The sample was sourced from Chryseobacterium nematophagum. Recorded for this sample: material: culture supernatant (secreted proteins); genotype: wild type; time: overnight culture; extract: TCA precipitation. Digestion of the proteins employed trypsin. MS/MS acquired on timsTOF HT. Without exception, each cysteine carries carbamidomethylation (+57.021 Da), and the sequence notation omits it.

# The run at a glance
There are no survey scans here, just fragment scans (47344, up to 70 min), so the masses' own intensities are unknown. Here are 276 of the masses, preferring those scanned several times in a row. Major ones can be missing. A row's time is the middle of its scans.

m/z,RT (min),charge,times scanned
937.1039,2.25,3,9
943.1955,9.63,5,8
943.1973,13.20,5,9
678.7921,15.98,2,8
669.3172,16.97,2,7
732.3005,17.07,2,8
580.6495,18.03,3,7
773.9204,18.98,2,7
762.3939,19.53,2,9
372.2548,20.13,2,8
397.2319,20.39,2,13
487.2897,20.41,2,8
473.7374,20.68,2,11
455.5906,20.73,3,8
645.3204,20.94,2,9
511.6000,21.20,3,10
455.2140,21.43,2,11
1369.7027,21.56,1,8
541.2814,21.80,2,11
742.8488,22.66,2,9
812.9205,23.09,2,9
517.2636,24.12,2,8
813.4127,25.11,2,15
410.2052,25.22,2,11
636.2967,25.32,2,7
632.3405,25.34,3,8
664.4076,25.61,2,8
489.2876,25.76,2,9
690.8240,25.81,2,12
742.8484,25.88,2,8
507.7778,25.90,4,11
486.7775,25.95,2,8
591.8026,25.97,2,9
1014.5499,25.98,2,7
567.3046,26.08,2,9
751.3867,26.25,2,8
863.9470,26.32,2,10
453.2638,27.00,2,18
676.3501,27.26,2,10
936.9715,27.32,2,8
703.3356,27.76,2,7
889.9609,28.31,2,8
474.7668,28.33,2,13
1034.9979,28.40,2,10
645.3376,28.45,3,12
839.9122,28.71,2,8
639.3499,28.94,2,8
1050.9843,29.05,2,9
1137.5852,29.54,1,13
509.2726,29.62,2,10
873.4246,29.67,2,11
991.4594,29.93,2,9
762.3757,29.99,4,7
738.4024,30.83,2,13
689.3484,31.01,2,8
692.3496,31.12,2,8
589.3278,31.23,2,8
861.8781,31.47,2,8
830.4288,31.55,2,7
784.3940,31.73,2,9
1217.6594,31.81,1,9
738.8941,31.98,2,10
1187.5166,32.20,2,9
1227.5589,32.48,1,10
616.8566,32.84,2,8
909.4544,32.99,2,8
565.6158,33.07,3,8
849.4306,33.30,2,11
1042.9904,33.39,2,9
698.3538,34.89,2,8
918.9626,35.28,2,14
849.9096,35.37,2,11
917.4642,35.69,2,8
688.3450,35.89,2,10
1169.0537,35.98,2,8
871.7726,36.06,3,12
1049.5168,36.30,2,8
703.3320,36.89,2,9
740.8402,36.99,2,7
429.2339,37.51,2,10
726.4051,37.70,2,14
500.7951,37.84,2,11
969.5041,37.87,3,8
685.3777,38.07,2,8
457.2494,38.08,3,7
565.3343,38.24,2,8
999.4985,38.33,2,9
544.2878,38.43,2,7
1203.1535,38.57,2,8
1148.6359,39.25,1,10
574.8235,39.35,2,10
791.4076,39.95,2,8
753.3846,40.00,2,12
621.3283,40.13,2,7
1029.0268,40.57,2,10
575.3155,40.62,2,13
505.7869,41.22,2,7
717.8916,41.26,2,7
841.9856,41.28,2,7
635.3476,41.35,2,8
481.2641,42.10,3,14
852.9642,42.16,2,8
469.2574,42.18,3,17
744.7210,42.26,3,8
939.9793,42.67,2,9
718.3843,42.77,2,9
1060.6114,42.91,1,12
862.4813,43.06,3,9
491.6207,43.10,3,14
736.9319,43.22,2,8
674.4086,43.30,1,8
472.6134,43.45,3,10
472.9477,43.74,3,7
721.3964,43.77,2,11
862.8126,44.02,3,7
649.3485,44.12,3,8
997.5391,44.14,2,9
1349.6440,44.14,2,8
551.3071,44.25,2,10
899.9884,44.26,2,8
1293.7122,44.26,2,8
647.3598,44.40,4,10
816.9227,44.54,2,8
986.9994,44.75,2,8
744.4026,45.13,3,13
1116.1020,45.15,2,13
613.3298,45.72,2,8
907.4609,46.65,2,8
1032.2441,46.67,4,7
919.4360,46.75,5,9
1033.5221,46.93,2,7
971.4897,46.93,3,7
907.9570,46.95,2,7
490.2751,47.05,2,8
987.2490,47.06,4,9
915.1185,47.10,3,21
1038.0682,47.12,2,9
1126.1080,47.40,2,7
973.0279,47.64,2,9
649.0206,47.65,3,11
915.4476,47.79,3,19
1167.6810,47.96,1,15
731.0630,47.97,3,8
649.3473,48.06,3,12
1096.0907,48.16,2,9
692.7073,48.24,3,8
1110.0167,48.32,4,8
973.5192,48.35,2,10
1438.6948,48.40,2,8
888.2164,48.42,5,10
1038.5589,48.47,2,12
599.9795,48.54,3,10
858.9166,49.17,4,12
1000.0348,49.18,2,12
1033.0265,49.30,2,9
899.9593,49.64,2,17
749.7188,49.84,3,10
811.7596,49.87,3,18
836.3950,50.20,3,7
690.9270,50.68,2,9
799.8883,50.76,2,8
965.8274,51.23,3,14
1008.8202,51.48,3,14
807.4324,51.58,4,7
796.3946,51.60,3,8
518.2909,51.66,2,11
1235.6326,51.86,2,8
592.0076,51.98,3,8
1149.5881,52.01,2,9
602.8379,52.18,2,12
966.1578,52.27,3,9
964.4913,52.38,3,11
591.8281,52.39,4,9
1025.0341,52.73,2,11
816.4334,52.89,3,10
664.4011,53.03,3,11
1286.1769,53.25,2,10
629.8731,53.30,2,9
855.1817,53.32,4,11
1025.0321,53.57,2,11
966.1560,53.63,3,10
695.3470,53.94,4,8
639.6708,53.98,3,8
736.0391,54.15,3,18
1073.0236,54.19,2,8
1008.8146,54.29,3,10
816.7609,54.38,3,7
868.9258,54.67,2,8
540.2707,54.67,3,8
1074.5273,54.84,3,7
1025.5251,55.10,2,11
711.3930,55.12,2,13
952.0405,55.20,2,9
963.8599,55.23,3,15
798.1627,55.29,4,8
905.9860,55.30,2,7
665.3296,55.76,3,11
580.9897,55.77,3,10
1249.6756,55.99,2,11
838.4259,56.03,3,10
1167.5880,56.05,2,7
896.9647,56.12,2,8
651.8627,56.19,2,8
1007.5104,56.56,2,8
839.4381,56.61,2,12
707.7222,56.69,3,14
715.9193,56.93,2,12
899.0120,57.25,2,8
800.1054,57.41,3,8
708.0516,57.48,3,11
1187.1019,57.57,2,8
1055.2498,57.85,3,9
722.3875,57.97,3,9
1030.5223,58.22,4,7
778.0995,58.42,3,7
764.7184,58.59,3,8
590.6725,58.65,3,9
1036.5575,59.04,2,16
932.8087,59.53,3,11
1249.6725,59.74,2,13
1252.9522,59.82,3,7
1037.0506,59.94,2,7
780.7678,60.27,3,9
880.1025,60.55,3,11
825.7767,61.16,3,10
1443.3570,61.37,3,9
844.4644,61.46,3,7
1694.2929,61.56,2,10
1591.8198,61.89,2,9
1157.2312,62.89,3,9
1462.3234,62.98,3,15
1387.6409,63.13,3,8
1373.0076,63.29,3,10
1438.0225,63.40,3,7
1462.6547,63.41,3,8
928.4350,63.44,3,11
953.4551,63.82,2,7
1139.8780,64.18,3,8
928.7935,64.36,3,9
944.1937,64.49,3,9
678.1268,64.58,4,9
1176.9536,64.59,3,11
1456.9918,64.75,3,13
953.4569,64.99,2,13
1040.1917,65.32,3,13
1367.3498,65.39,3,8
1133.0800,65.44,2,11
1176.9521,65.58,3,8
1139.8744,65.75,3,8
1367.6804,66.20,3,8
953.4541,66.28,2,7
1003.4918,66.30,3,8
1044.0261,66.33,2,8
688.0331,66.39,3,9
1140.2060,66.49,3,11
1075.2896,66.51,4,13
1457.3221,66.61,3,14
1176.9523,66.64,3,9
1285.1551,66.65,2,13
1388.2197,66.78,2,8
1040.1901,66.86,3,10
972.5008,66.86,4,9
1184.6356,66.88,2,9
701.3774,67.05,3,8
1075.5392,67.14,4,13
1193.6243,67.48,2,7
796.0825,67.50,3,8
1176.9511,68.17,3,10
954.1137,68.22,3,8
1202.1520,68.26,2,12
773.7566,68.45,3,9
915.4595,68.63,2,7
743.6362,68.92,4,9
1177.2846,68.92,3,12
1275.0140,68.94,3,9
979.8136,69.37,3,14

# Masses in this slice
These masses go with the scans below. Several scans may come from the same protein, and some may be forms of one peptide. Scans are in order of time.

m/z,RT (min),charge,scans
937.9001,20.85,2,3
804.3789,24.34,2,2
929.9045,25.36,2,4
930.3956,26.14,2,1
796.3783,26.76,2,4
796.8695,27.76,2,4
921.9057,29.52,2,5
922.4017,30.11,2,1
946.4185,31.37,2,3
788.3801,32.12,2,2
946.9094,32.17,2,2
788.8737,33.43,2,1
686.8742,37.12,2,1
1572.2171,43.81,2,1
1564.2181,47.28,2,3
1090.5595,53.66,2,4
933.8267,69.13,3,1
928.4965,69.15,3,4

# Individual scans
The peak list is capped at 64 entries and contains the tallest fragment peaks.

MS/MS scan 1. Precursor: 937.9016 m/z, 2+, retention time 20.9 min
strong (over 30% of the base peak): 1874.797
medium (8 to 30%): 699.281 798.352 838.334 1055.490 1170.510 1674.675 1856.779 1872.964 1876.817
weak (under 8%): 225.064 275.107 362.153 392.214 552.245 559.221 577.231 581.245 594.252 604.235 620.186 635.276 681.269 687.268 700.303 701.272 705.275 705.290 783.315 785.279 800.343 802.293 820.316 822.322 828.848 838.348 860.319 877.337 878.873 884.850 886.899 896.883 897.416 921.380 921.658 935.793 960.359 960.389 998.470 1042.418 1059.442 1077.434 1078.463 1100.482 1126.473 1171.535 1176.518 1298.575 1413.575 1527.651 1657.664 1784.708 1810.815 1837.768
Peak assignments: {"392.214": "y4+", "552.245": "y5+ +C", "699.281": "y6+ +M[Oxidation]", "798.352": "y7+ +V", "897.416": "y8+ +V", "998.470": "y9+ +T", "1055.490": "y10+ +G", "1170.510": "y11+ +D", "1298.575": "y12+ +Q", "1527.651": "y14+ +ND", "1674.675": "y15+ +M[Oxidation]", "577.231": "b5+", "705.290": "b6+ +Q", "820.316": "b7+ +D", "877.337": "b8+ +G", "1176.518": "b11+ +TVV", "681.269": "y6-H2O+", "1657.664": "y15-NH3+", "828.848": "y15-H2O++", "878.873": "y16-NH3++", "559.221": "b5-H2O+", "687.268": "b6-H2O+", "802.293": "b7-H2O+", "860.319": "b8-NH3+", "960.359": "b9-H2O+", "1059.442": "b10-H2O+", "1874.797": "precursor+"}
Likeliest peptide: TVM[Oxidation]NDQDGTVVM[Oxidation]CGSTK
Reliability: 0.99
Other possibilities: none in contention

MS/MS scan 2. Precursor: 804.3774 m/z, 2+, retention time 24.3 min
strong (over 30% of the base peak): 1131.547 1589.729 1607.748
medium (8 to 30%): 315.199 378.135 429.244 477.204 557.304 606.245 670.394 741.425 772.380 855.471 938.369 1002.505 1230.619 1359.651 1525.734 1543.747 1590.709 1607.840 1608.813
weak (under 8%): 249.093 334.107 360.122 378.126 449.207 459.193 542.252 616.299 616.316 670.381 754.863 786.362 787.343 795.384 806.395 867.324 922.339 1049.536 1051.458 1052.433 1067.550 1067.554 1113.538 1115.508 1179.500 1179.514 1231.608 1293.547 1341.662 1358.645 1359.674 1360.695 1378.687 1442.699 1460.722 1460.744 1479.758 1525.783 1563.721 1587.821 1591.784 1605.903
Peak assignments: {"315.199": "y3+ +PAK", "429.244": "y4+ +N", "557.304": "y5+ +Q", "670.394": "y6+ +I", "741.425": "y7+ +A", "855.471": "y8+ +N", "1002.505": "y9+ +M[Oxidation]", "1131.547": "y10+ +E", "1230.619": "y11+ +V", "1359.651": "y12+ +E", "1460.722": "y13+ +T", "249.093": "b2+ +M[Oxidation]T", "378.135": "b3+ +E", "477.204": "b4+ +V", "606.245": "b5+ +E", "867.324": "b7+ +M[Oxidation]N", "938.369": "b8+ +A", "1051.458": "b9+ +I", "1179.500": "b10+ +Q", "1293.547": "b11+ +N", "1067.550": "y10-CH4SO+", "1113.538": "y10-H2O+", "1341.662": "y12-H2O+", "1442.699": "y13-H2O+", "360.122": "b3-H2O+", "459.193": "b4-H2O+", "1115.508": "b10-CH4SO+", "449.207": "a4+", "772.380": "precursor-CH4SO++", "795.384": "precursor-H2O++", "1607.748": "precursor+"}
Likeliest peptide: M[Oxidation]TEVEM[Oxidation]NAIQNPAK
Reliability: 0.99
Other possibilities: none in contention

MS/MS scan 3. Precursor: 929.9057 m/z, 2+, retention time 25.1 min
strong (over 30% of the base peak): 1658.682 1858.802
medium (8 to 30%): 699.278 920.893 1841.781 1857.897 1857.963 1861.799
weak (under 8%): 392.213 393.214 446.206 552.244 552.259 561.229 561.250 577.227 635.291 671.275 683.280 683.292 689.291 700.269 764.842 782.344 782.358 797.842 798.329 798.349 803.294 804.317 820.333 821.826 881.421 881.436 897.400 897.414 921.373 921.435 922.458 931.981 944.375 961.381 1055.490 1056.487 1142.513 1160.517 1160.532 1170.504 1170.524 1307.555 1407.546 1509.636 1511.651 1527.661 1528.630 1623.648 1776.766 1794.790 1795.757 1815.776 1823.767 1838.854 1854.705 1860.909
Against scan 1, this peptide measures about 15.99 Da lighter. Recurring here: that scan's y4+, y5+, y6+, y7+, y8+, y10+ and y11+. Shifted by that mass: scan 1's b5+ to 561.229, b6+ to 689.291, b7+ to 804.317, b11+ to 1160.532, y15+ to 1658.682.
Peak assignments: {"392.213": "y4+", "552.244": "y5+ +C", "699.278": "y6+ +M[Oxidation]", "798.349": "y7+ +V", "897.414": "y8+ +V", "1055.490": "y10+ +GT", "1170.504": "y11+ +D", "1658.682": "y15+", "446.206": "b4+", "561.229": "b5+ +D", "689.291": "b6+ +Q", "804.317": "b7+ +D", "1160.532": "b11+", "1307.555": "b12+ +M[Oxidation]", "1509.636": "y14-H2O+", "671.275": "b6-H2O+", "944.375": "b9-H2O+", "1142.513": "b11-H2O+", "920.893": "precursor-H2O++", "1858.802": "precursor+"}
Likeliest peptide: TVMNDQDGTVVM[Oxidation]CGSTK
Reliability: 0.99
Other possibilities: none in contention

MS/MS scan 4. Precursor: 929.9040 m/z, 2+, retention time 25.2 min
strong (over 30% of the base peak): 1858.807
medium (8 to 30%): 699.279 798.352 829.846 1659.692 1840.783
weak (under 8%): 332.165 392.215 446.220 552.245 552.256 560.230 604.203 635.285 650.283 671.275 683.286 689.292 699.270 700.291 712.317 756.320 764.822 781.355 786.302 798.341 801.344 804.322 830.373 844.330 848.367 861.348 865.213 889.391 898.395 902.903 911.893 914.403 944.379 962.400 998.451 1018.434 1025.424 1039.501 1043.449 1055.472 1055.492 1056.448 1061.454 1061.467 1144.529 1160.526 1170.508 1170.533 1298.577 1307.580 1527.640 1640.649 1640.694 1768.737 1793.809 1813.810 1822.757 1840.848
Same precursor as scan 3 and at about the same time. The peaks in common include scan 3's b11+, b12+, y4+, y5+, y6+, y7+, y10+ and y11+.
Peak assignments: {"392.215": "y4+", "552.245": "y5+ +C", "699.279": "y6+ +M[Oxidation]", "798.352": "y7+ +V", "998.451": "y9+ +TV", "1055.492": "y10+ +G", "1170.508": "y11+ +D", "1298.577": "y12+ +Q", "1527.640": "y14+ +ND", "829.846": "y15++ +M", "332.165": "b3+ +TVM", "689.292": "b6+ +NDQ", "804.322": "b7+ +D", "861.348": "b8+ +G", "962.400": "b9+ +T", "1061.454": "b10+ +V", "1160.526": "b11+ +V", "1307.580": "b12+ +M[Oxidation]", "635.285": "y6-CH4SO+", "1640.649": "y15-H2O+", "671.275": "b6-H2O+", "786.302": "b7-H2O+", "844.330": "b8-NH3+", "944.379": "b9-H2O+", "1043.449": "b10-H2O+", "1858.807": "precursor+"}
Likeliest peptide: TVMNDQDGTVVM[Oxidation]CGSTK
Reliability: 0.99
Other possibilities: none in contention

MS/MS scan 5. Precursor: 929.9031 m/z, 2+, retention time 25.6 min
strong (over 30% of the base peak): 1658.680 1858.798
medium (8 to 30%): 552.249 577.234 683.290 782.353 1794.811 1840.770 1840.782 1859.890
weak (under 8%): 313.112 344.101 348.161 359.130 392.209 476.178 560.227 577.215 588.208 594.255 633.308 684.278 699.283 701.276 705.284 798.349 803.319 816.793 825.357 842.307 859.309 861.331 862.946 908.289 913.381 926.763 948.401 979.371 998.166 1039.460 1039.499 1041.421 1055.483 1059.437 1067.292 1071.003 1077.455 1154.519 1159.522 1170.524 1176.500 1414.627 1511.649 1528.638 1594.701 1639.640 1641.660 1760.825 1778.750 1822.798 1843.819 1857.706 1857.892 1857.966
Same precursor as scan 3 and at about the same time. A modification may sit on another residue here, which would move the fragments between the two sites. Shared peaks include that scan's y4+, y5+ and y15+.
Peak assignments: {"392.209": "y4+", "552.249": "y5+ +C", "683.290": "y6+ +M", "782.353": "y7+ +V", "1039.499": "y10+ +GTV", "1154.519": "y11+ +D", "1511.649": "y14+ +NDQ", "1658.680": "y15+ +M[Oxidation]", "348.161": "b3+ +TVM[Oxidation]", "577.234": "b5+ +ND", "705.284": "b6+ +Q", "1077.455": "b10+", "1176.500": "b11+ +V", "1641.660": "y15-NH3+", "859.309": "b8-H2O+", "1059.437": "b10-H2O+", "1858.798": "precursor+"}
Likeliest peptide: TVM[Oxidation]NDQDGTVVMCGSTK
Reliability: 0.99
Other possibilities: none in contention

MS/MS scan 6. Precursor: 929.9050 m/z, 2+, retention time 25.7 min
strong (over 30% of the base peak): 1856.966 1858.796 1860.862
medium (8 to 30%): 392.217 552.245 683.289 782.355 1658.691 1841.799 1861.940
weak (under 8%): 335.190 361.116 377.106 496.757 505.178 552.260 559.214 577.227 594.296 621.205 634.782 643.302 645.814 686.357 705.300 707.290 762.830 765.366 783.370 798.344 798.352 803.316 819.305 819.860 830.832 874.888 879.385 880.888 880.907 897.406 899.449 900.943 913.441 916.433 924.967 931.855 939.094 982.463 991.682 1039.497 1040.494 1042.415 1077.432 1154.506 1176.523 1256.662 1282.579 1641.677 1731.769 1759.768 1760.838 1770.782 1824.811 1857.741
The same precursor as scan 3. A modification may sit on another residue here, which would move the fragments between the two sites. The peaks in common include that scan's y4+, y5+ and y15+.
Peak assignments: {"335.190": "y3+ +STK", "392.217": "y4+ +G", "552.245": "y5+ +C", "683.289": "y6+ +M", "782.355": "y7+ +V", "982.463": "y9+ +TV", "1039.497": "y10+ +G", "1154.506": "y11+ +D", "1282.579": "y12+ +Q", "1658.691": "y15+ +M[Oxidation]ND", "879.385": "y16++ +V", "577.227": "b5+", "705.300": "b6+ +Q", "1077.432": "b10+", "1176.523": "b11+ +V", "1641.677": "y15-NH3+", "559.214": "b5-H2O+", "1858.796": "precursor+"}
Likeliest peptide: TVM[Oxidation]NDQDGTVVMCGSTK
Reliability: 0.99
Other possibilities: none in contention

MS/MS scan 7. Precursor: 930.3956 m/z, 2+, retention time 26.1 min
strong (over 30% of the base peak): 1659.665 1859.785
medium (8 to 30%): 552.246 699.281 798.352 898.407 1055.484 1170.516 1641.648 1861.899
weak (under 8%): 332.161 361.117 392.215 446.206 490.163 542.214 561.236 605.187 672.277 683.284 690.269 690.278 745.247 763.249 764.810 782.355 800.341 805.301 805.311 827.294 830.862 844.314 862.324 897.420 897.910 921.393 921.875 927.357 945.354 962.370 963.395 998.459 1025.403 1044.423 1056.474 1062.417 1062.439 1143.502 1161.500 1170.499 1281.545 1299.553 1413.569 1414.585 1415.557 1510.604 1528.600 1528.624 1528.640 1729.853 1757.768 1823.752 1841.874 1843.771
Compared with scan 3, this peptide measures about 0.98 Da heavier. The peaks in common include that scan's b5+, y4+, y5+, y6+, y7+, y8+, y10+ and y11+. Shifted by that mass: that scan's b6+ to 690.278, b7+ to 805.301, b11+ to 1161.500, y15+ to 1659.665.
Peak assignments: {"392.215": "y4+", "552.246": "y5+ +C", "699.281": "y6+ +M[Oxidation]", "798.352": "y7+ +V", "897.420": "y8+ +V", "998.459": "y9+ +T", "1055.484": "y10+ +G", "1170.516": "y11+ +D", "1299.553": "y12+ +Q[Deamidated]", "1414.585": "y13+ +D", "1528.624": "y14+ +N", "764.810": "y14++", "1659.665": "y15+ +M", "332.161": "b3+ +TVM", "446.206": "b4+ +N", "561.236": "b5+ +D", "690.278": "b6+ +Q[Deamidated]", "805.301": "b7+ +D", "862.324": "b8+ +G", "1062.439": "b10+ +TV", "1161.500": "b11+ +V", "1281.545": "y12-H2O+", "1510.604": "y14-H2O+", "1641.648": "y15-H2O+", "672.277": "b6-H2O+", "844.314": "b8-H2O+", "945.354": "b9-H2O+", "1044.423": "b10-H2O+", "1143.502": "b11-H2O+", "921.393": "precursor-H2O++", "921.875": "precursor-NH3++", "1859.785": "precursor+", "361.117": "MND internal", "490.163": "MNDQ[Deamidated] internal"}
Likeliest peptide: TVMNDQ[Deamidated]DGTVVM[Oxidation]CGSTK
Reliability: 0.99
Other possibilities: none in contention

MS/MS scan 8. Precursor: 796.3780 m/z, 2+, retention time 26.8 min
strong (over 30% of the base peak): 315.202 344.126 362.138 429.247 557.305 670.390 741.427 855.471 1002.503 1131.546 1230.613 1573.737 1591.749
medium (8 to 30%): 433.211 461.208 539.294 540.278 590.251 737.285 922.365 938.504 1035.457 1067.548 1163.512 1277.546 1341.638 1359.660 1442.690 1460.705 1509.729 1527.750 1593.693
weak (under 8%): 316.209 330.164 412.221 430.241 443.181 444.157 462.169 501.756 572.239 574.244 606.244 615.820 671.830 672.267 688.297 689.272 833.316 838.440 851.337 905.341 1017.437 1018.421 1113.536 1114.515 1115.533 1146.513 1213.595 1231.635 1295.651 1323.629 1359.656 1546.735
Relative to scan 2, the neutral mass is about 16.00 Da lighter. Recurring here: that scan's y6+, y7+, y8+, y9+, y10+, y11+, y12+ and y13+. Moved by the same mass: that scan's b3+ to 362.138, b4+ to 461.208, b5+ to 590.251, b7+ to 851.337, b8+ to 922.365.
Peak assignments: {"315.202": "y3+ +PAK", "429.247": "y4+ +N", "557.305": "y5+ +Q", "670.390": "y6+ +I", "741.427": "y7+ +A", "855.471": "y8+ +N", "1002.503": "y9+ +M[Oxidation]", "501.756": "y9++", "1131.546": "y10+ +E", "1230.613": "y11+ +V", "1359.656": "y12+ +E", "1460.705": "y13+ +T", "362.138": "b3+ +MTE", "461.208": "b4+ +V", "590.251": "b5+ +E", "737.285": "b6+ +M[Oxidation]", "851.337": "b7+ +N", "922.365": "b8+ +A", "1035.457": "b9+ +I", "1163.512": "b10+ +Q", "1277.546": "b11+ +N", "412.221": "y4-NH3+", "540.278": "y5-NH3+", "838.440": "y8-NH3+", "938.504": "y9-CH4SO+", "1067.548": "y10-CH4SO+", "1113.536": "y10-H2O+", "1114.515": "y10-NH3+", "1213.595": "y11-NH3+", "1341.638": "y12-H2O+", "1442.690": "y13-H2O+", "344.126": "b3-H2O+", "572.239": "b5-H2O+", "833.316": "b7-H2O+", "905.341": "b8-NH3+", "1017.437": "b9-H2O+", "1018.421": "b9-NH3+", "433.211": "a4+", "1591.749": "precursor+", "330.164": "TEV internal", "462.169": "EM[Oxidation]NA internal"}
Likeliest peptide: MTEVEM[Oxidation]NAIQNPAK
Reliability: 0.99
Other possibilities: none in contention

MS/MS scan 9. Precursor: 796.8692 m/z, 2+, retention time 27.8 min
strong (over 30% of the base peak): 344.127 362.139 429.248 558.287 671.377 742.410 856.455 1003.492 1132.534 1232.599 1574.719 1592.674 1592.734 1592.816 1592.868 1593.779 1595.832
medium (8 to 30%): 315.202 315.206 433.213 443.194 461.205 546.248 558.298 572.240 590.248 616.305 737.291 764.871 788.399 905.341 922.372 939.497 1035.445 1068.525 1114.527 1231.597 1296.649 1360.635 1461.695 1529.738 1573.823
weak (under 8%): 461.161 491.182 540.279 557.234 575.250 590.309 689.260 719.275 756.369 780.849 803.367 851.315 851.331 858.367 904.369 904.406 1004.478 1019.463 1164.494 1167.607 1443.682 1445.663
Peak assignments: {"315.202": "y3+ +PAK", "429.248": "y4+ +N", "558.287": "y5+ +Q[Deamidated]", "671.377": "y6+ +I", "742.410": "y7+ +A", "856.455": "y8+ +N", "1003.492": "y9+ +M[Oxidation]", "1132.534": "y10+ +Q[Deamidated]", "1231.597": "y11+ +V", "616.305": "y11++", "1360.635": "y12+ +E", "1461.695": "y13+ +T", "362.139": "b3+ +MTE", "461.205": "b4+ +V", "590.248": "b5+ +Q[Deamidated]", "737.291": "b6+ +M[Oxidation]", "851.331": "b7+ +N", "922.372": "b8+ +A", "1035.445": "b9+ +I", "1164.494": "b10+ +Q[Deamidated]", "939.497": "y9-CH4SO+", "1167.607": "y11-CH4SO+", "1296.649": "y12-CH4SO+", "1443.682": "y13-H2O+", "344.127": "b3-H2O+", "443.194": "b4-H2O+", "572.240": "b5-H2O+", "719.275": "b6-H2O+", "858.367": "b8-CH4SO+", "904.369": "b8-H2O+", "905.341": "b8-NH3+", "433.213": "a4+", "764.871": "precursor-CH4SO++", "1592.734": "precursor+", "1232.599": "y11+ M+1"}
Likeliest peptide: MTEVQ[Deamidated]M[Oxidation]NAIQ[Deamidated]NPAK
Reliability: 0.99
Other possibilities: none in contention

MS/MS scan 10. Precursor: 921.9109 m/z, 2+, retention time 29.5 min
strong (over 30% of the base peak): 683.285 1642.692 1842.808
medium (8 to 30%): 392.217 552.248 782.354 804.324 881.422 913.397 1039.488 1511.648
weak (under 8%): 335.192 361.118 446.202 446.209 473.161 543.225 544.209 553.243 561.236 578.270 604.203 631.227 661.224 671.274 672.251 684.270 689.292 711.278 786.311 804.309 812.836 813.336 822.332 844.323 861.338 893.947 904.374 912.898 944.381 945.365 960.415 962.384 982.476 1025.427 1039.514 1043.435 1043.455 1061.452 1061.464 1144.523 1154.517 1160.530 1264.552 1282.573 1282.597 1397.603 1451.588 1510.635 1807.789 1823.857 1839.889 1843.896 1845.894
Compared with scan 5, the neutral mass is about 15.98 Da lighter. Recurring here: that scan's y4+, y5+, y6+, y7+, y10+, y11+ and y14+. Shifted by that mass: scan 5's b5+ to 561.236, b6+ to 689.292, b10+ to 1061.452, b11+ to 1160.530, y15+ to 1642.692.
Peak assignments: {"335.192": "y3+ +STK", "392.217": "y4+ +G", "552.248": "y5+ +C", "683.285": "y6+ +M", "782.354": "y7+ +V", "881.422": "y8+ +V", "982.476": "y9+ +T", "1039.488": "y10+ +G", "1154.517": "y11+ +D", "1282.573": "y12+ +Q", "1397.603": "y13+ +D", "1511.648": "y14+ +N", "1642.692": "y15+ +M", "446.209": "b4+", "561.236": "b5+ +D", "689.292": "b6+ +Q", "804.324": "b7+ +D", "861.338": "b8+ +G", "962.384": "b9+ +T", "1061.452": "b10+ +V", "1160.530": "b11+ +V", "1451.588": "b13+ +MC", "1264.552": "y12-H2O+", "812.836": "y15-H2O++", "813.336": "y15-NH3++", "543.225": "b5-H2O+", "544.209": "b5-NH3+", "671.274": "b6-H2O+", "786.311": "b7-H2O+", "844.323": "b8-NH3+", "944.381": "b9-H2O+", "945.365": "b9-NH3+", "1043.455": "b10-H2O+", "912.898": "precursor-H2O++", "913.397": "precursor-NH3++", "1842.808": "precursor+", "361.118": "MND internal", "473.161": "NDQD internal"}
Likeliest peptide: TVMNDQDGTVVMCGSTK
Reliability: 0.99
Other possibilities: none in contention

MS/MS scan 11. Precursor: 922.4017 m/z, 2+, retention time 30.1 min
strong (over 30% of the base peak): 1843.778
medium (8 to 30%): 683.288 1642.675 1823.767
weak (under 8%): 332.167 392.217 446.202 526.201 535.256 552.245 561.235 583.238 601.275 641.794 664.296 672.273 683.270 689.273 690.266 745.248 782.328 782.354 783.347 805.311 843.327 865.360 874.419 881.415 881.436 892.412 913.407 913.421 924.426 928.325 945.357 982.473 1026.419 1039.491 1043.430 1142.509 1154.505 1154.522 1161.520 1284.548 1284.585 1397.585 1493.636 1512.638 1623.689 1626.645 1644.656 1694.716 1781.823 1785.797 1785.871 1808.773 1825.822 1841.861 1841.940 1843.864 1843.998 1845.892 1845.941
Relative to scan 10, this peptide measures about 0.98 Da heavier. The peaks in common include that scan's y4+, y5+, y6+, y7+, y8+, y9+, y10+ and y11+. Shifted by that mass: that scan's b6+ to 690.266, b7+ to 805.311, b11+ to 1161.520, y14+ to 1512.638.
Peak assignments: {"392.217": "y4+", "552.245": "y5+ +C", "683.288": "y6+ +M", "782.354": "y7+ +V", "881.415": "y8+ +V", "982.473": "y9+ +T", "1039.491": "y10+ +G", "1154.522": "y11+ +D", "1512.638": "y14+ +NDQ[Deamidated]", "332.167": "b3+ +TVM", "446.202": "b4+ +N", "561.235": "b5+ +D", "690.266": "b6+ +Q[Deamidated]", "805.311": "b7+ +D", "1161.520": "b11+", "1626.645": "y15-NH3+", "672.273": "b6-H2O+", "945.357": "b9-H2O+", "913.407": "precursor-H2O++"}
Likeliest peptide: TVMNDQ[Deamidated]DGTVVMCGSTK
Reliability: 0.85
Other possibilities: TVMNDQDGTVVMCGSTK as its M+1 isotope (confidence 0.05); TVMN[Deamidated]DQDGTVVMCGSTK (confidence 0.05)

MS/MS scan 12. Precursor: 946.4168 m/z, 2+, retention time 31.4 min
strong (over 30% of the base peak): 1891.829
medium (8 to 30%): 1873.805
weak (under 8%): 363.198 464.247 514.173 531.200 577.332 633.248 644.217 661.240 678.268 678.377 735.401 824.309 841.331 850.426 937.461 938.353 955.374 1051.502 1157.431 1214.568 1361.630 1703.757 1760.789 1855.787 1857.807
Peak assignments: {"363.198": "y3+ +STR", "464.247": "y4+ +T", "577.332": "y5+ +L", "678.377": "y6+ +T", "735.401": "y7+ +G", "850.426": "y8+ +D", "937.461": "y9+ +S", "1051.502": "y10+ +N", "1214.568": "y11+ +Y", "1361.630": "y12+ +F", "1703.757": "y16+", "1760.789": "y17+ +G", "531.200": "b6+", "678.268": "b7+ +F", "841.331": "b8+ +Y", "955.374": "b9+ +N", "1157.431": "b11+ +SD", "514.173": "b6-NH3+", "661.240": "b7-NH3+", "824.309": "b8-NH3+", "938.353": "b9-NH3+", "1891.829": "precursor+"}
Likeliest peptide: MGGGNNFYNSDGTLTSTR
Reliability: 0.99
Other possibilities: none in contention

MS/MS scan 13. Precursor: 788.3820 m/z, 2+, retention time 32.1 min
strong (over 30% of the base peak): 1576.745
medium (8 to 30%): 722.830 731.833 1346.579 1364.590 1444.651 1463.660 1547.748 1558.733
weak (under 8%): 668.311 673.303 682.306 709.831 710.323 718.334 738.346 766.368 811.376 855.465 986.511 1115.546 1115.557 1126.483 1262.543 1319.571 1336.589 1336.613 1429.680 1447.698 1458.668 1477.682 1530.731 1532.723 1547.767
Relative to scan 8, this peptide measures about 15.99 Da lighter. Recurring here: scan 8's y8+. Moved by the same mass: that scan's y9+ to 986.511, y10+ to 1115.546.
Peak assignments: {"855.465": "y8+", "986.511": "y9+ +M", "1115.546": "y10+ +E"}
Likeliest peptide: MTEVEMNAIQNPAK
Reliability: 0.60
Other possibilities: something else (confidence 0.40)

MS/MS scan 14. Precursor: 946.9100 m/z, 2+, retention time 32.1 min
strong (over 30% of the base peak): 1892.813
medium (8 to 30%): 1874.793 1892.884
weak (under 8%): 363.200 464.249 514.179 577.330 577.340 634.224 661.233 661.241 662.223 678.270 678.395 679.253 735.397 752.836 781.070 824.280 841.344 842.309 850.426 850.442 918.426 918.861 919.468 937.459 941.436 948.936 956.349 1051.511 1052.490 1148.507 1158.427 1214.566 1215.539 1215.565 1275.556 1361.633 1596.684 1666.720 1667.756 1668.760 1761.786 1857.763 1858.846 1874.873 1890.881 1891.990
Against scan 12, this peptide measures about 0.99 Da heavier. Recurring here: that scan's y4+, y5+, y7+, y8+, y9+, y10+, y11+ and y12+. Moved by the same mass: that scan's b7+ to 679.253, b8+ to 842.309, b9+ to 956.349, b11+ to 1158.427, y17+ to 1761.786.
Peak assignments: {"363.200": "y3+ +STR", "464.249": "y4+ +T", "577.330": "y5+ +L", "735.397": "y7+ +GT", "850.426": "y8+ +D", "937.459": "y9+ +S", "1051.511": "y10+ +N", "1214.566": "y11+ +Y", "1361.633": "y12+ +F", "1761.786": "y17+", "679.253": "b7+", "842.309": "b8+ +Y", "956.349": "b9+ +N", "1158.427": "b11+ +SD", "514.179": "b6-H2O+", "661.241": "b7-H2O+", "662.223": "b7-NH3+", "1892.813": "precursor+"}
Likeliest peptide: MGGGN[Deamidated]NFYNSDGTLTSTR
Reliability: 0.70
Other possibilities: MGGGNN[Deamidated]FYNSDGTLTSTR (confidence 0.25)

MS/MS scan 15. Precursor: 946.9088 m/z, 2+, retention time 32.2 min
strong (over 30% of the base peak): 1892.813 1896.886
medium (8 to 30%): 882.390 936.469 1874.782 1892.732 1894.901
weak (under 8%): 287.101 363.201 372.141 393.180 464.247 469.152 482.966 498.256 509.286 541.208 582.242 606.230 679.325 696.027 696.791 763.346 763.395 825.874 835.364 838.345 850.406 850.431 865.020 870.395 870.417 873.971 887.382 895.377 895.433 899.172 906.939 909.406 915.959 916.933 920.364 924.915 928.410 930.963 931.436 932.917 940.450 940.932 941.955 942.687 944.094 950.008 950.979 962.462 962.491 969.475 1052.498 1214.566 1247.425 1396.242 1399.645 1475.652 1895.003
Peak assignments: {"363.201": "y3+ +STR", "464.247": "y4+ +T", "850.431": "y8+", "1214.566": "y11+ +YNS", "1892.813": "precursor+"}
Likeliest peptide: MGGGNN[Deamidated]FYNSDGTLTSTR
Reliability: 0.30
Other possibilities: MGGGN[Deamidated]NFYNSDGTLTSTR (confidence 0.25); something else (confidence 0.45)

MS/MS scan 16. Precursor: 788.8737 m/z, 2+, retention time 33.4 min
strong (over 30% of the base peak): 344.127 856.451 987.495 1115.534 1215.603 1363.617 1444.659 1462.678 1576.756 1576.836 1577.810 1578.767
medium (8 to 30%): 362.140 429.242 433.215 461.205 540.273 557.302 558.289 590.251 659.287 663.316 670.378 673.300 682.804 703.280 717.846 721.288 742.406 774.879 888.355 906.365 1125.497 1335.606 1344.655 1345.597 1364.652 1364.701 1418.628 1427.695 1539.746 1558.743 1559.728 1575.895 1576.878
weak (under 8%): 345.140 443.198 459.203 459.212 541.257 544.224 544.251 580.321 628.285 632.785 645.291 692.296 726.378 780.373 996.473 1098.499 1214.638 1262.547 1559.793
Relative to scan 9, this peptide measures about 15.99 Da lighter. Recurring here: scan 9's b3+, b4+, b5+, y4+, y5+, y7+ and y8+. Moved by the same mass: that scan's b6+ to 721.288, b8+ to 906.365, y9+ to 987.495, y11+ to 1215.603, y12+ to 1344.655.
Peak assignments: {"429.242": "y4+", "558.289": "y5+ +Q[Deamidated]", "742.406": "y7+ +AI", "856.451": "y8+ +N", "987.495": "y9+ +M", "1215.603": "y11+ +VQ[Deamidated]", "1344.655": "y12+ +E", "362.140": "b3+ +MTE", "461.205": "b4+ +V", "590.251": "b5+ +Q[Deamidated]", "721.288": "b6+ +M", "906.365": "b8+ +NA", "1262.547": "b11+ +IQ[Deamidated]N", "541.257": "y5-NH3+", "1427.695": "y13-H2O+", "344.127": "b3-H2O+", "443.198": "b4-H2O+", "703.280": "b6-H2O+", "888.355": "b8-H2O+"}
Likeliest peptide: MTEVQ[Deamidated]MNAIQ[Deamidated]NPAK
Reliability: 0.90
Other possibilities: MTEVQ[Deamidated]MNAIQN[Deamidated]PAK (confidence 0.05)

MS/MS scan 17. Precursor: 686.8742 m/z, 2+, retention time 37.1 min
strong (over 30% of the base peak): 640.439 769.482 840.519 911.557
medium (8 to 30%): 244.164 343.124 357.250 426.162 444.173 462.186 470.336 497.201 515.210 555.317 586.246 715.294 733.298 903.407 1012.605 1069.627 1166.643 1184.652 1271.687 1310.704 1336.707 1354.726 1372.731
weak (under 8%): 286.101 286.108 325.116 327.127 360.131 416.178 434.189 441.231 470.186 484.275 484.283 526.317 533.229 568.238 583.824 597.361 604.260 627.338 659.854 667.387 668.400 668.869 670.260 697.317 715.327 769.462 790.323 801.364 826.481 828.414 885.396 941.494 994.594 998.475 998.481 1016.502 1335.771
Peak assignments: {"244.164": "y2+ +PK", "357.250": "y3+ +L", "470.336": "y4+ +I", "640.439": "y6+ +GL", "769.482": "y7+ +E", "840.519": "y8+ +A", "911.557": "y9+ +A", "1012.605": "y10+ +T", "1069.627": "y11+ +G", "1184.652": "y12+ +D", "1271.687": "y13+ +S", "462.186": "b5+", "604.260": "b7+ +AA", "733.298": "b8+ +E", "790.323": "b9+ +G", "903.407": "b10+ +L", "994.594": "y10-H2O+", "526.317": "y11-H2O++", "1166.643": "y12-H2O+", "583.824": "y12-H2O++", "627.338": "y13-H2O++", "286.101": "b3-H2O+", "343.124": "b4-H2O+", "444.173": "b5-H2O+", "515.210": "b6-H2O+", "586.246": "b7-H2O+", "715.294": "b8-H2O+", "885.396": "b10-H2O+", "998.481": "b11-H2O+", "434.189": "a5+", "1372.731": "precursor+"}
Likeliest peptide: TSDGTAAEGLILPK
Reliability: 0.99
Other possibilities: none in contention

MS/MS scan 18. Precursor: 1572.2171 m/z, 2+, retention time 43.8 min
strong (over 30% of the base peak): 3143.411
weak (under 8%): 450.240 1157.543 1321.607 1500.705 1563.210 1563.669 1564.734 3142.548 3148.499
Peak assignments: {"450.240": "y4+", "1157.543": "y11+", "1563.210": "precursor-H2O++", "1563.669": "precursor-NH3++", "3143.411": "precursor+"}
Likeliest peptide: AEYNTLM[Oxidation]NNNSLGQIGSYGSNATNYGFAR
Reliability: 0.60
Other possibilities: something else (confidence 0.40)

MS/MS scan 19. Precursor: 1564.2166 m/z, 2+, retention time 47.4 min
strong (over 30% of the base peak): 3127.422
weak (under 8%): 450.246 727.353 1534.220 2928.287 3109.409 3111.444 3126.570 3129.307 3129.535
Peak assignments: {"450.246": "y4+", "727.353": "y6+ +NY", "3127.422": "precursor+"}
Likeliest peptide: AEYNTLMNNNSLGQIGSYGSNATNYGFAR
Reliability: 0.60
Other possibilities: something else (confidence 0.40)

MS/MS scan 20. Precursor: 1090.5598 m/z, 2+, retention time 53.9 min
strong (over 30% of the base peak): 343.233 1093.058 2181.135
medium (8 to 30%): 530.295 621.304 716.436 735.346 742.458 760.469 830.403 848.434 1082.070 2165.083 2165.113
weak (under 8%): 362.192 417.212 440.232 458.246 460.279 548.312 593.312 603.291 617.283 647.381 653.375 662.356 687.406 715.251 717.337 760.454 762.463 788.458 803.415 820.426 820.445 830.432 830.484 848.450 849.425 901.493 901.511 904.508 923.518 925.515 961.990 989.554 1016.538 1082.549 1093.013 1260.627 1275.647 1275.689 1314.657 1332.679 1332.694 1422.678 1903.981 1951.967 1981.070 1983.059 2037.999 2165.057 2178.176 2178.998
Peak assignments: {"343.233": "y3+ +PVK", "716.436": "y6+ +PYI", "830.484": "y7+ +N", "901.511": "y8+ +A", "1275.647": "y12+", "1332.679": "y13+ +G", "961.990": "y18++", "458.246": "b4+", "621.304": "b5+ +Y", "735.346": "b6+ +N", "848.434": "b7+ +I", "1314.657": "y13-H2O+", "440.232": "b4-H2O+", "603.291": "b5-H2O+", "717.337": "b6-H2O+", "830.432": "b7-H2O+", "593.312": "a5+"}
Likeliest peptide: AWSLYNIGADTSANPYIPVK
Reliability: 0.99
Other possibilities: none in contention

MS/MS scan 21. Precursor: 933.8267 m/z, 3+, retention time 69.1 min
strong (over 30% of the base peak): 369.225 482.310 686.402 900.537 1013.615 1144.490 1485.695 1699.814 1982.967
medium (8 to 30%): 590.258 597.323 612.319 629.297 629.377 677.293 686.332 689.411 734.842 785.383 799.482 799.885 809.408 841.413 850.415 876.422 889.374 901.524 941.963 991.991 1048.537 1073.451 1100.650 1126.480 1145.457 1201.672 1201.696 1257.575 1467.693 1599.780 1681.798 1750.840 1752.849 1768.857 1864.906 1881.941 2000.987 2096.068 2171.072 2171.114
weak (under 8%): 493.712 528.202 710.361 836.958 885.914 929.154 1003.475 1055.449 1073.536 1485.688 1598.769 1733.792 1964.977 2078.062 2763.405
Peak assignments: {"369.225": "y3+ +PPR", "482.310": "y4+ +L", "629.377": "y5+ +F", "686.402": "y6+ +G", "799.482": "y7+ +L", "900.537": "y8+ +T", "1013.615": "y9+ +L", "1100.650": "y10+ +S", "1201.696": "y11+ +T", "590.258": "b6+", "677.293": "b7+ +S", "889.374": "b9+ +PD", "1073.451": "b11+ +PS", "1144.490": "b12+ +A", "1257.575": "b13+ +L", "1485.688": "b15+ +LD", "1598.769": "b16+ +L", "1699.814": "b17+ +T", "2000.987": "b20+ +SLT", "2171.072": "b22+ +LG", "1055.449": "b11-H2O+", "1126.480": "b12-H2O+", "1467.693": "b15-H2O+", "1681.798": "b17-H2O+", "1768.857": "b18-H2O+", "1881.941": "b19-H2O+", "1982.967": "b20-H2O+", "2096.068": "b21-H2O+", "597.323": "PSALLD internal"}
Likeliest peptide: IGM[Oxidation]GTNSPDPSALLDLTSLTLGFLPPR
Reliability: 0.50
Other possibilities: IGM[Oxidation]GTNSPDPSAILDLTSLTLGFLPPR (confidence 0.50)

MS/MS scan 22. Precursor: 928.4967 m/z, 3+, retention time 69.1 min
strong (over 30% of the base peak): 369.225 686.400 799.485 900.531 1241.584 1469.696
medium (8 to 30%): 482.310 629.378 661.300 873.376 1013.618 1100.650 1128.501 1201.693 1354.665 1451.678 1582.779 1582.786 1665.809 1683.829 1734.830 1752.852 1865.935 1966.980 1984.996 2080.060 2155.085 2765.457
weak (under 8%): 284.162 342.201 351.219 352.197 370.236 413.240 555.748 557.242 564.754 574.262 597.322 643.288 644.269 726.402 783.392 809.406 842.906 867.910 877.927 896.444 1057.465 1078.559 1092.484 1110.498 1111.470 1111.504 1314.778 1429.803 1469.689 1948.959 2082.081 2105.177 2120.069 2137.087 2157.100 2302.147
Peak assignments: {"369.225": "y3+ +PPR", "482.310": "y4+ +L", "629.378": "y5+ +F", "686.400": "y6+ +G", "799.485": "y7+ +L", "900.531": "y8+ +T", "1013.618": "y9+ +L", "1100.650": "y10+ +S", "1201.693": "y11+ +T", "1314.778": "y12+ +L", "1429.803": "y13+ +D", "574.262": "b6+", "661.300": "b7+ +S", "873.376": "b9+ +PD", "1057.465": "b11+ +PS", "1128.501": "b12+ +A", "1241.584": "b13+ +L", "1354.665": "b14+ +L", "1469.696": "b15+ +D", "1582.779": "b16+ +L", "1683.829": "b17+ +T", "1984.996": "b20+ +SLT", "2155.085": "b22+ +LG", "2302.147": "b23+ +F", "352.197": "y3-NH3+", "2105.177": "y20-H2O+", "557.242": "b6-NH3+", "643.288": "b7-H2O+", "644.269": "b7-NH3+", "1110.498": "b12-H2O+", "1111.470": "b12-NH3+", "1451.678": "b15-H2O+", "1665.809": "b17-H2O+", "1752.852": "b18-H2O+", "1865.935": "b19-H2O+", "1966.980": "b20-H2O+", "2080.060": "b21-H2O+", "2137.087": "b22-H2O+", "342.201": "LLD internal", "413.240": "ALLD internal", "597.322": "PSALLD internal"}
Likeliest peptide: IGMGTNSPDPSALLDLTSLTLGFLPPR
Reliability: 0.50
Other possibilities: IGMGTNSPDPSAILDLTSLTLGFLPPR (confidence 0.50)

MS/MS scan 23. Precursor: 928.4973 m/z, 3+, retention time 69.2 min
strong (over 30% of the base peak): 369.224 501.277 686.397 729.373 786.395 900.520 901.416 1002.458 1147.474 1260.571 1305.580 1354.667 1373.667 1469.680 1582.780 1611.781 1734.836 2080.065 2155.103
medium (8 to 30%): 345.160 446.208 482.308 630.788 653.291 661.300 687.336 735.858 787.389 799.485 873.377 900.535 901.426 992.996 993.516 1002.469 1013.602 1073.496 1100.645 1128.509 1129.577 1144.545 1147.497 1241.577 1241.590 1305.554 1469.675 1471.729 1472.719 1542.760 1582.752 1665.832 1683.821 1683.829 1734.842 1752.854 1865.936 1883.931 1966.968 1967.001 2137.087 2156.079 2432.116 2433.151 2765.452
Peak assignments: {"369.224": "y3+ +PPR", "482.308": "y4+ +L", "686.397": "y6+ +GF", "799.485": "y7+ +L", "900.535": "y8+ +T", "1013.602": "y9+ +L", "1100.645": "y10+ +S", "661.300": "b7+", "873.377": "b9+ +PD", "1128.509": "b12+ +PSA", "1241.577": "b13+ +L", "1354.667": "b14+ +L", "1469.680": "b15+ +D", "1582.780": "b16+ +L", "1683.829": "b17+ +T", "1883.931": "b19+ +SL", "2155.103": "b22+ +TLG", "1665.832": "b17-H2O+", "1752.854": "b18-H2O+", "1865.936": "b19-H2O+", "1966.968": "b20-H2O+", "2080.065": "b21-H2O+", "2137.087": "b22-H2O+"}
Likeliest peptide: IGMGTNSPDPSALLDLTSLTLGFLPPR
Reliability: 0.50
Other possibilities: IGMGTNSPDPSAILDLTSLTLGFLPPR (confidence 0.50)

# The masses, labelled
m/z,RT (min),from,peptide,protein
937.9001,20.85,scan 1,TVM[Oxidation]NDQDGTVVM[Oxidation]CGSTK,Uncharacterized protein (A0A3M7LEC0)
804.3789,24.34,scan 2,M[Oxidation]TEVEM[Oxidation]NAIQNPAK,Uncharacterized protein (A0A3M7LEC0)
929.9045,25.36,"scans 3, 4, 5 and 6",TVMNDQDGTVVM[Oxidation]CGSTK,Uncharacterized protein (A0A3M7LEC0)
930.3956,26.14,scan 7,TVMNDQ[Deamidated]DGTVVM[Oxidation]CGSTK,Uncharacterized protein (A0A3M7LEC0)
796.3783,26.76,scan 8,MTEVEM[Oxidation]NAIQNPAK,Uncharacterized protein (A0A3M7LEC0)
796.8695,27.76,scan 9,MTEVQ[Deamidated]M[Oxidation]NAIQ[Deamidated]NPAK,a variant or close relative of Uncharacterized protein (A0A3M7LEC0)
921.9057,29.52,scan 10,TVMNDQDGTVVMCGSTK,Uncharacterized protein (A0A3M7LEC0)
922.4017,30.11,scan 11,TVMNDQ[Deamidated]DGTVVMCGSTK (modification uncertain),Uncharacterized protein (A0A3M7LEC0)
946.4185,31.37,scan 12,MGGGNNFYNSDGTLTSTR,Uncharacterized protein (A0A3M7LEC0)
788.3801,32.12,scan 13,MTEVEMNAIQNPAK (uncertain),"Uncharacterized protein (A0A3M7LEC0), if the peptide is right"
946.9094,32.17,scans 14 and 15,MGGGN[Deamidated]NFYNSDGTLTSTR (site uncertain),Uncharacterized protein (A0A3M7LEC0)
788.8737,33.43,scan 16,MTEVQ[Deamidated]MNAIQ[Deamidated]NPAK (site uncertain),a variant or close relative of Uncharacterized protein (A0A3M7LEC0)
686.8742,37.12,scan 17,TSDGTAAEGLILPK,Uncharacterized protein (A0A3M7LEC0)
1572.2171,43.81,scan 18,AEYNTLM[Oxidation]NNNSLGQIGSYGSNATNYGFAR (uncertain),"Uncharacterized protein (A0A3M7LEC0), if the peptide is right"
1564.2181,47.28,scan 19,AEYNTLMNNNSLGQIGSYGSNATNYGFAR (uncertain),"Uncharacterized protein (A0A3M7LEC0), if the peptide is right"
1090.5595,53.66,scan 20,AWSLYNIGADTSANPYIPVK,Uncharacterized protein (A0A3M7LEC0)
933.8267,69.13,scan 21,IGM[Oxidation]GTNSPDPSALLDLTSLTLGFLPPR (I or L uncertain),Uncharacterized protein (A0A3M7LEC0)
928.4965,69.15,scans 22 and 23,IGMGTNSPDPSALLDLTSLTLGFLPPR (I or L uncertain),Uncharacterized protein (A0A3M7LEC0)

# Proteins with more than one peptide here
- Scans 1, 2, 3, 4, 5, 6, 7, 8, 9, 10, 11, 12, 14, 16, 17, 20, 21, 22 and 23: 7 peptides of Uncharacterized protein (D1632_03640, A0A3M7LEC0) or of its close relatives. Scans 13, 15, 18 and 19 may belong here too.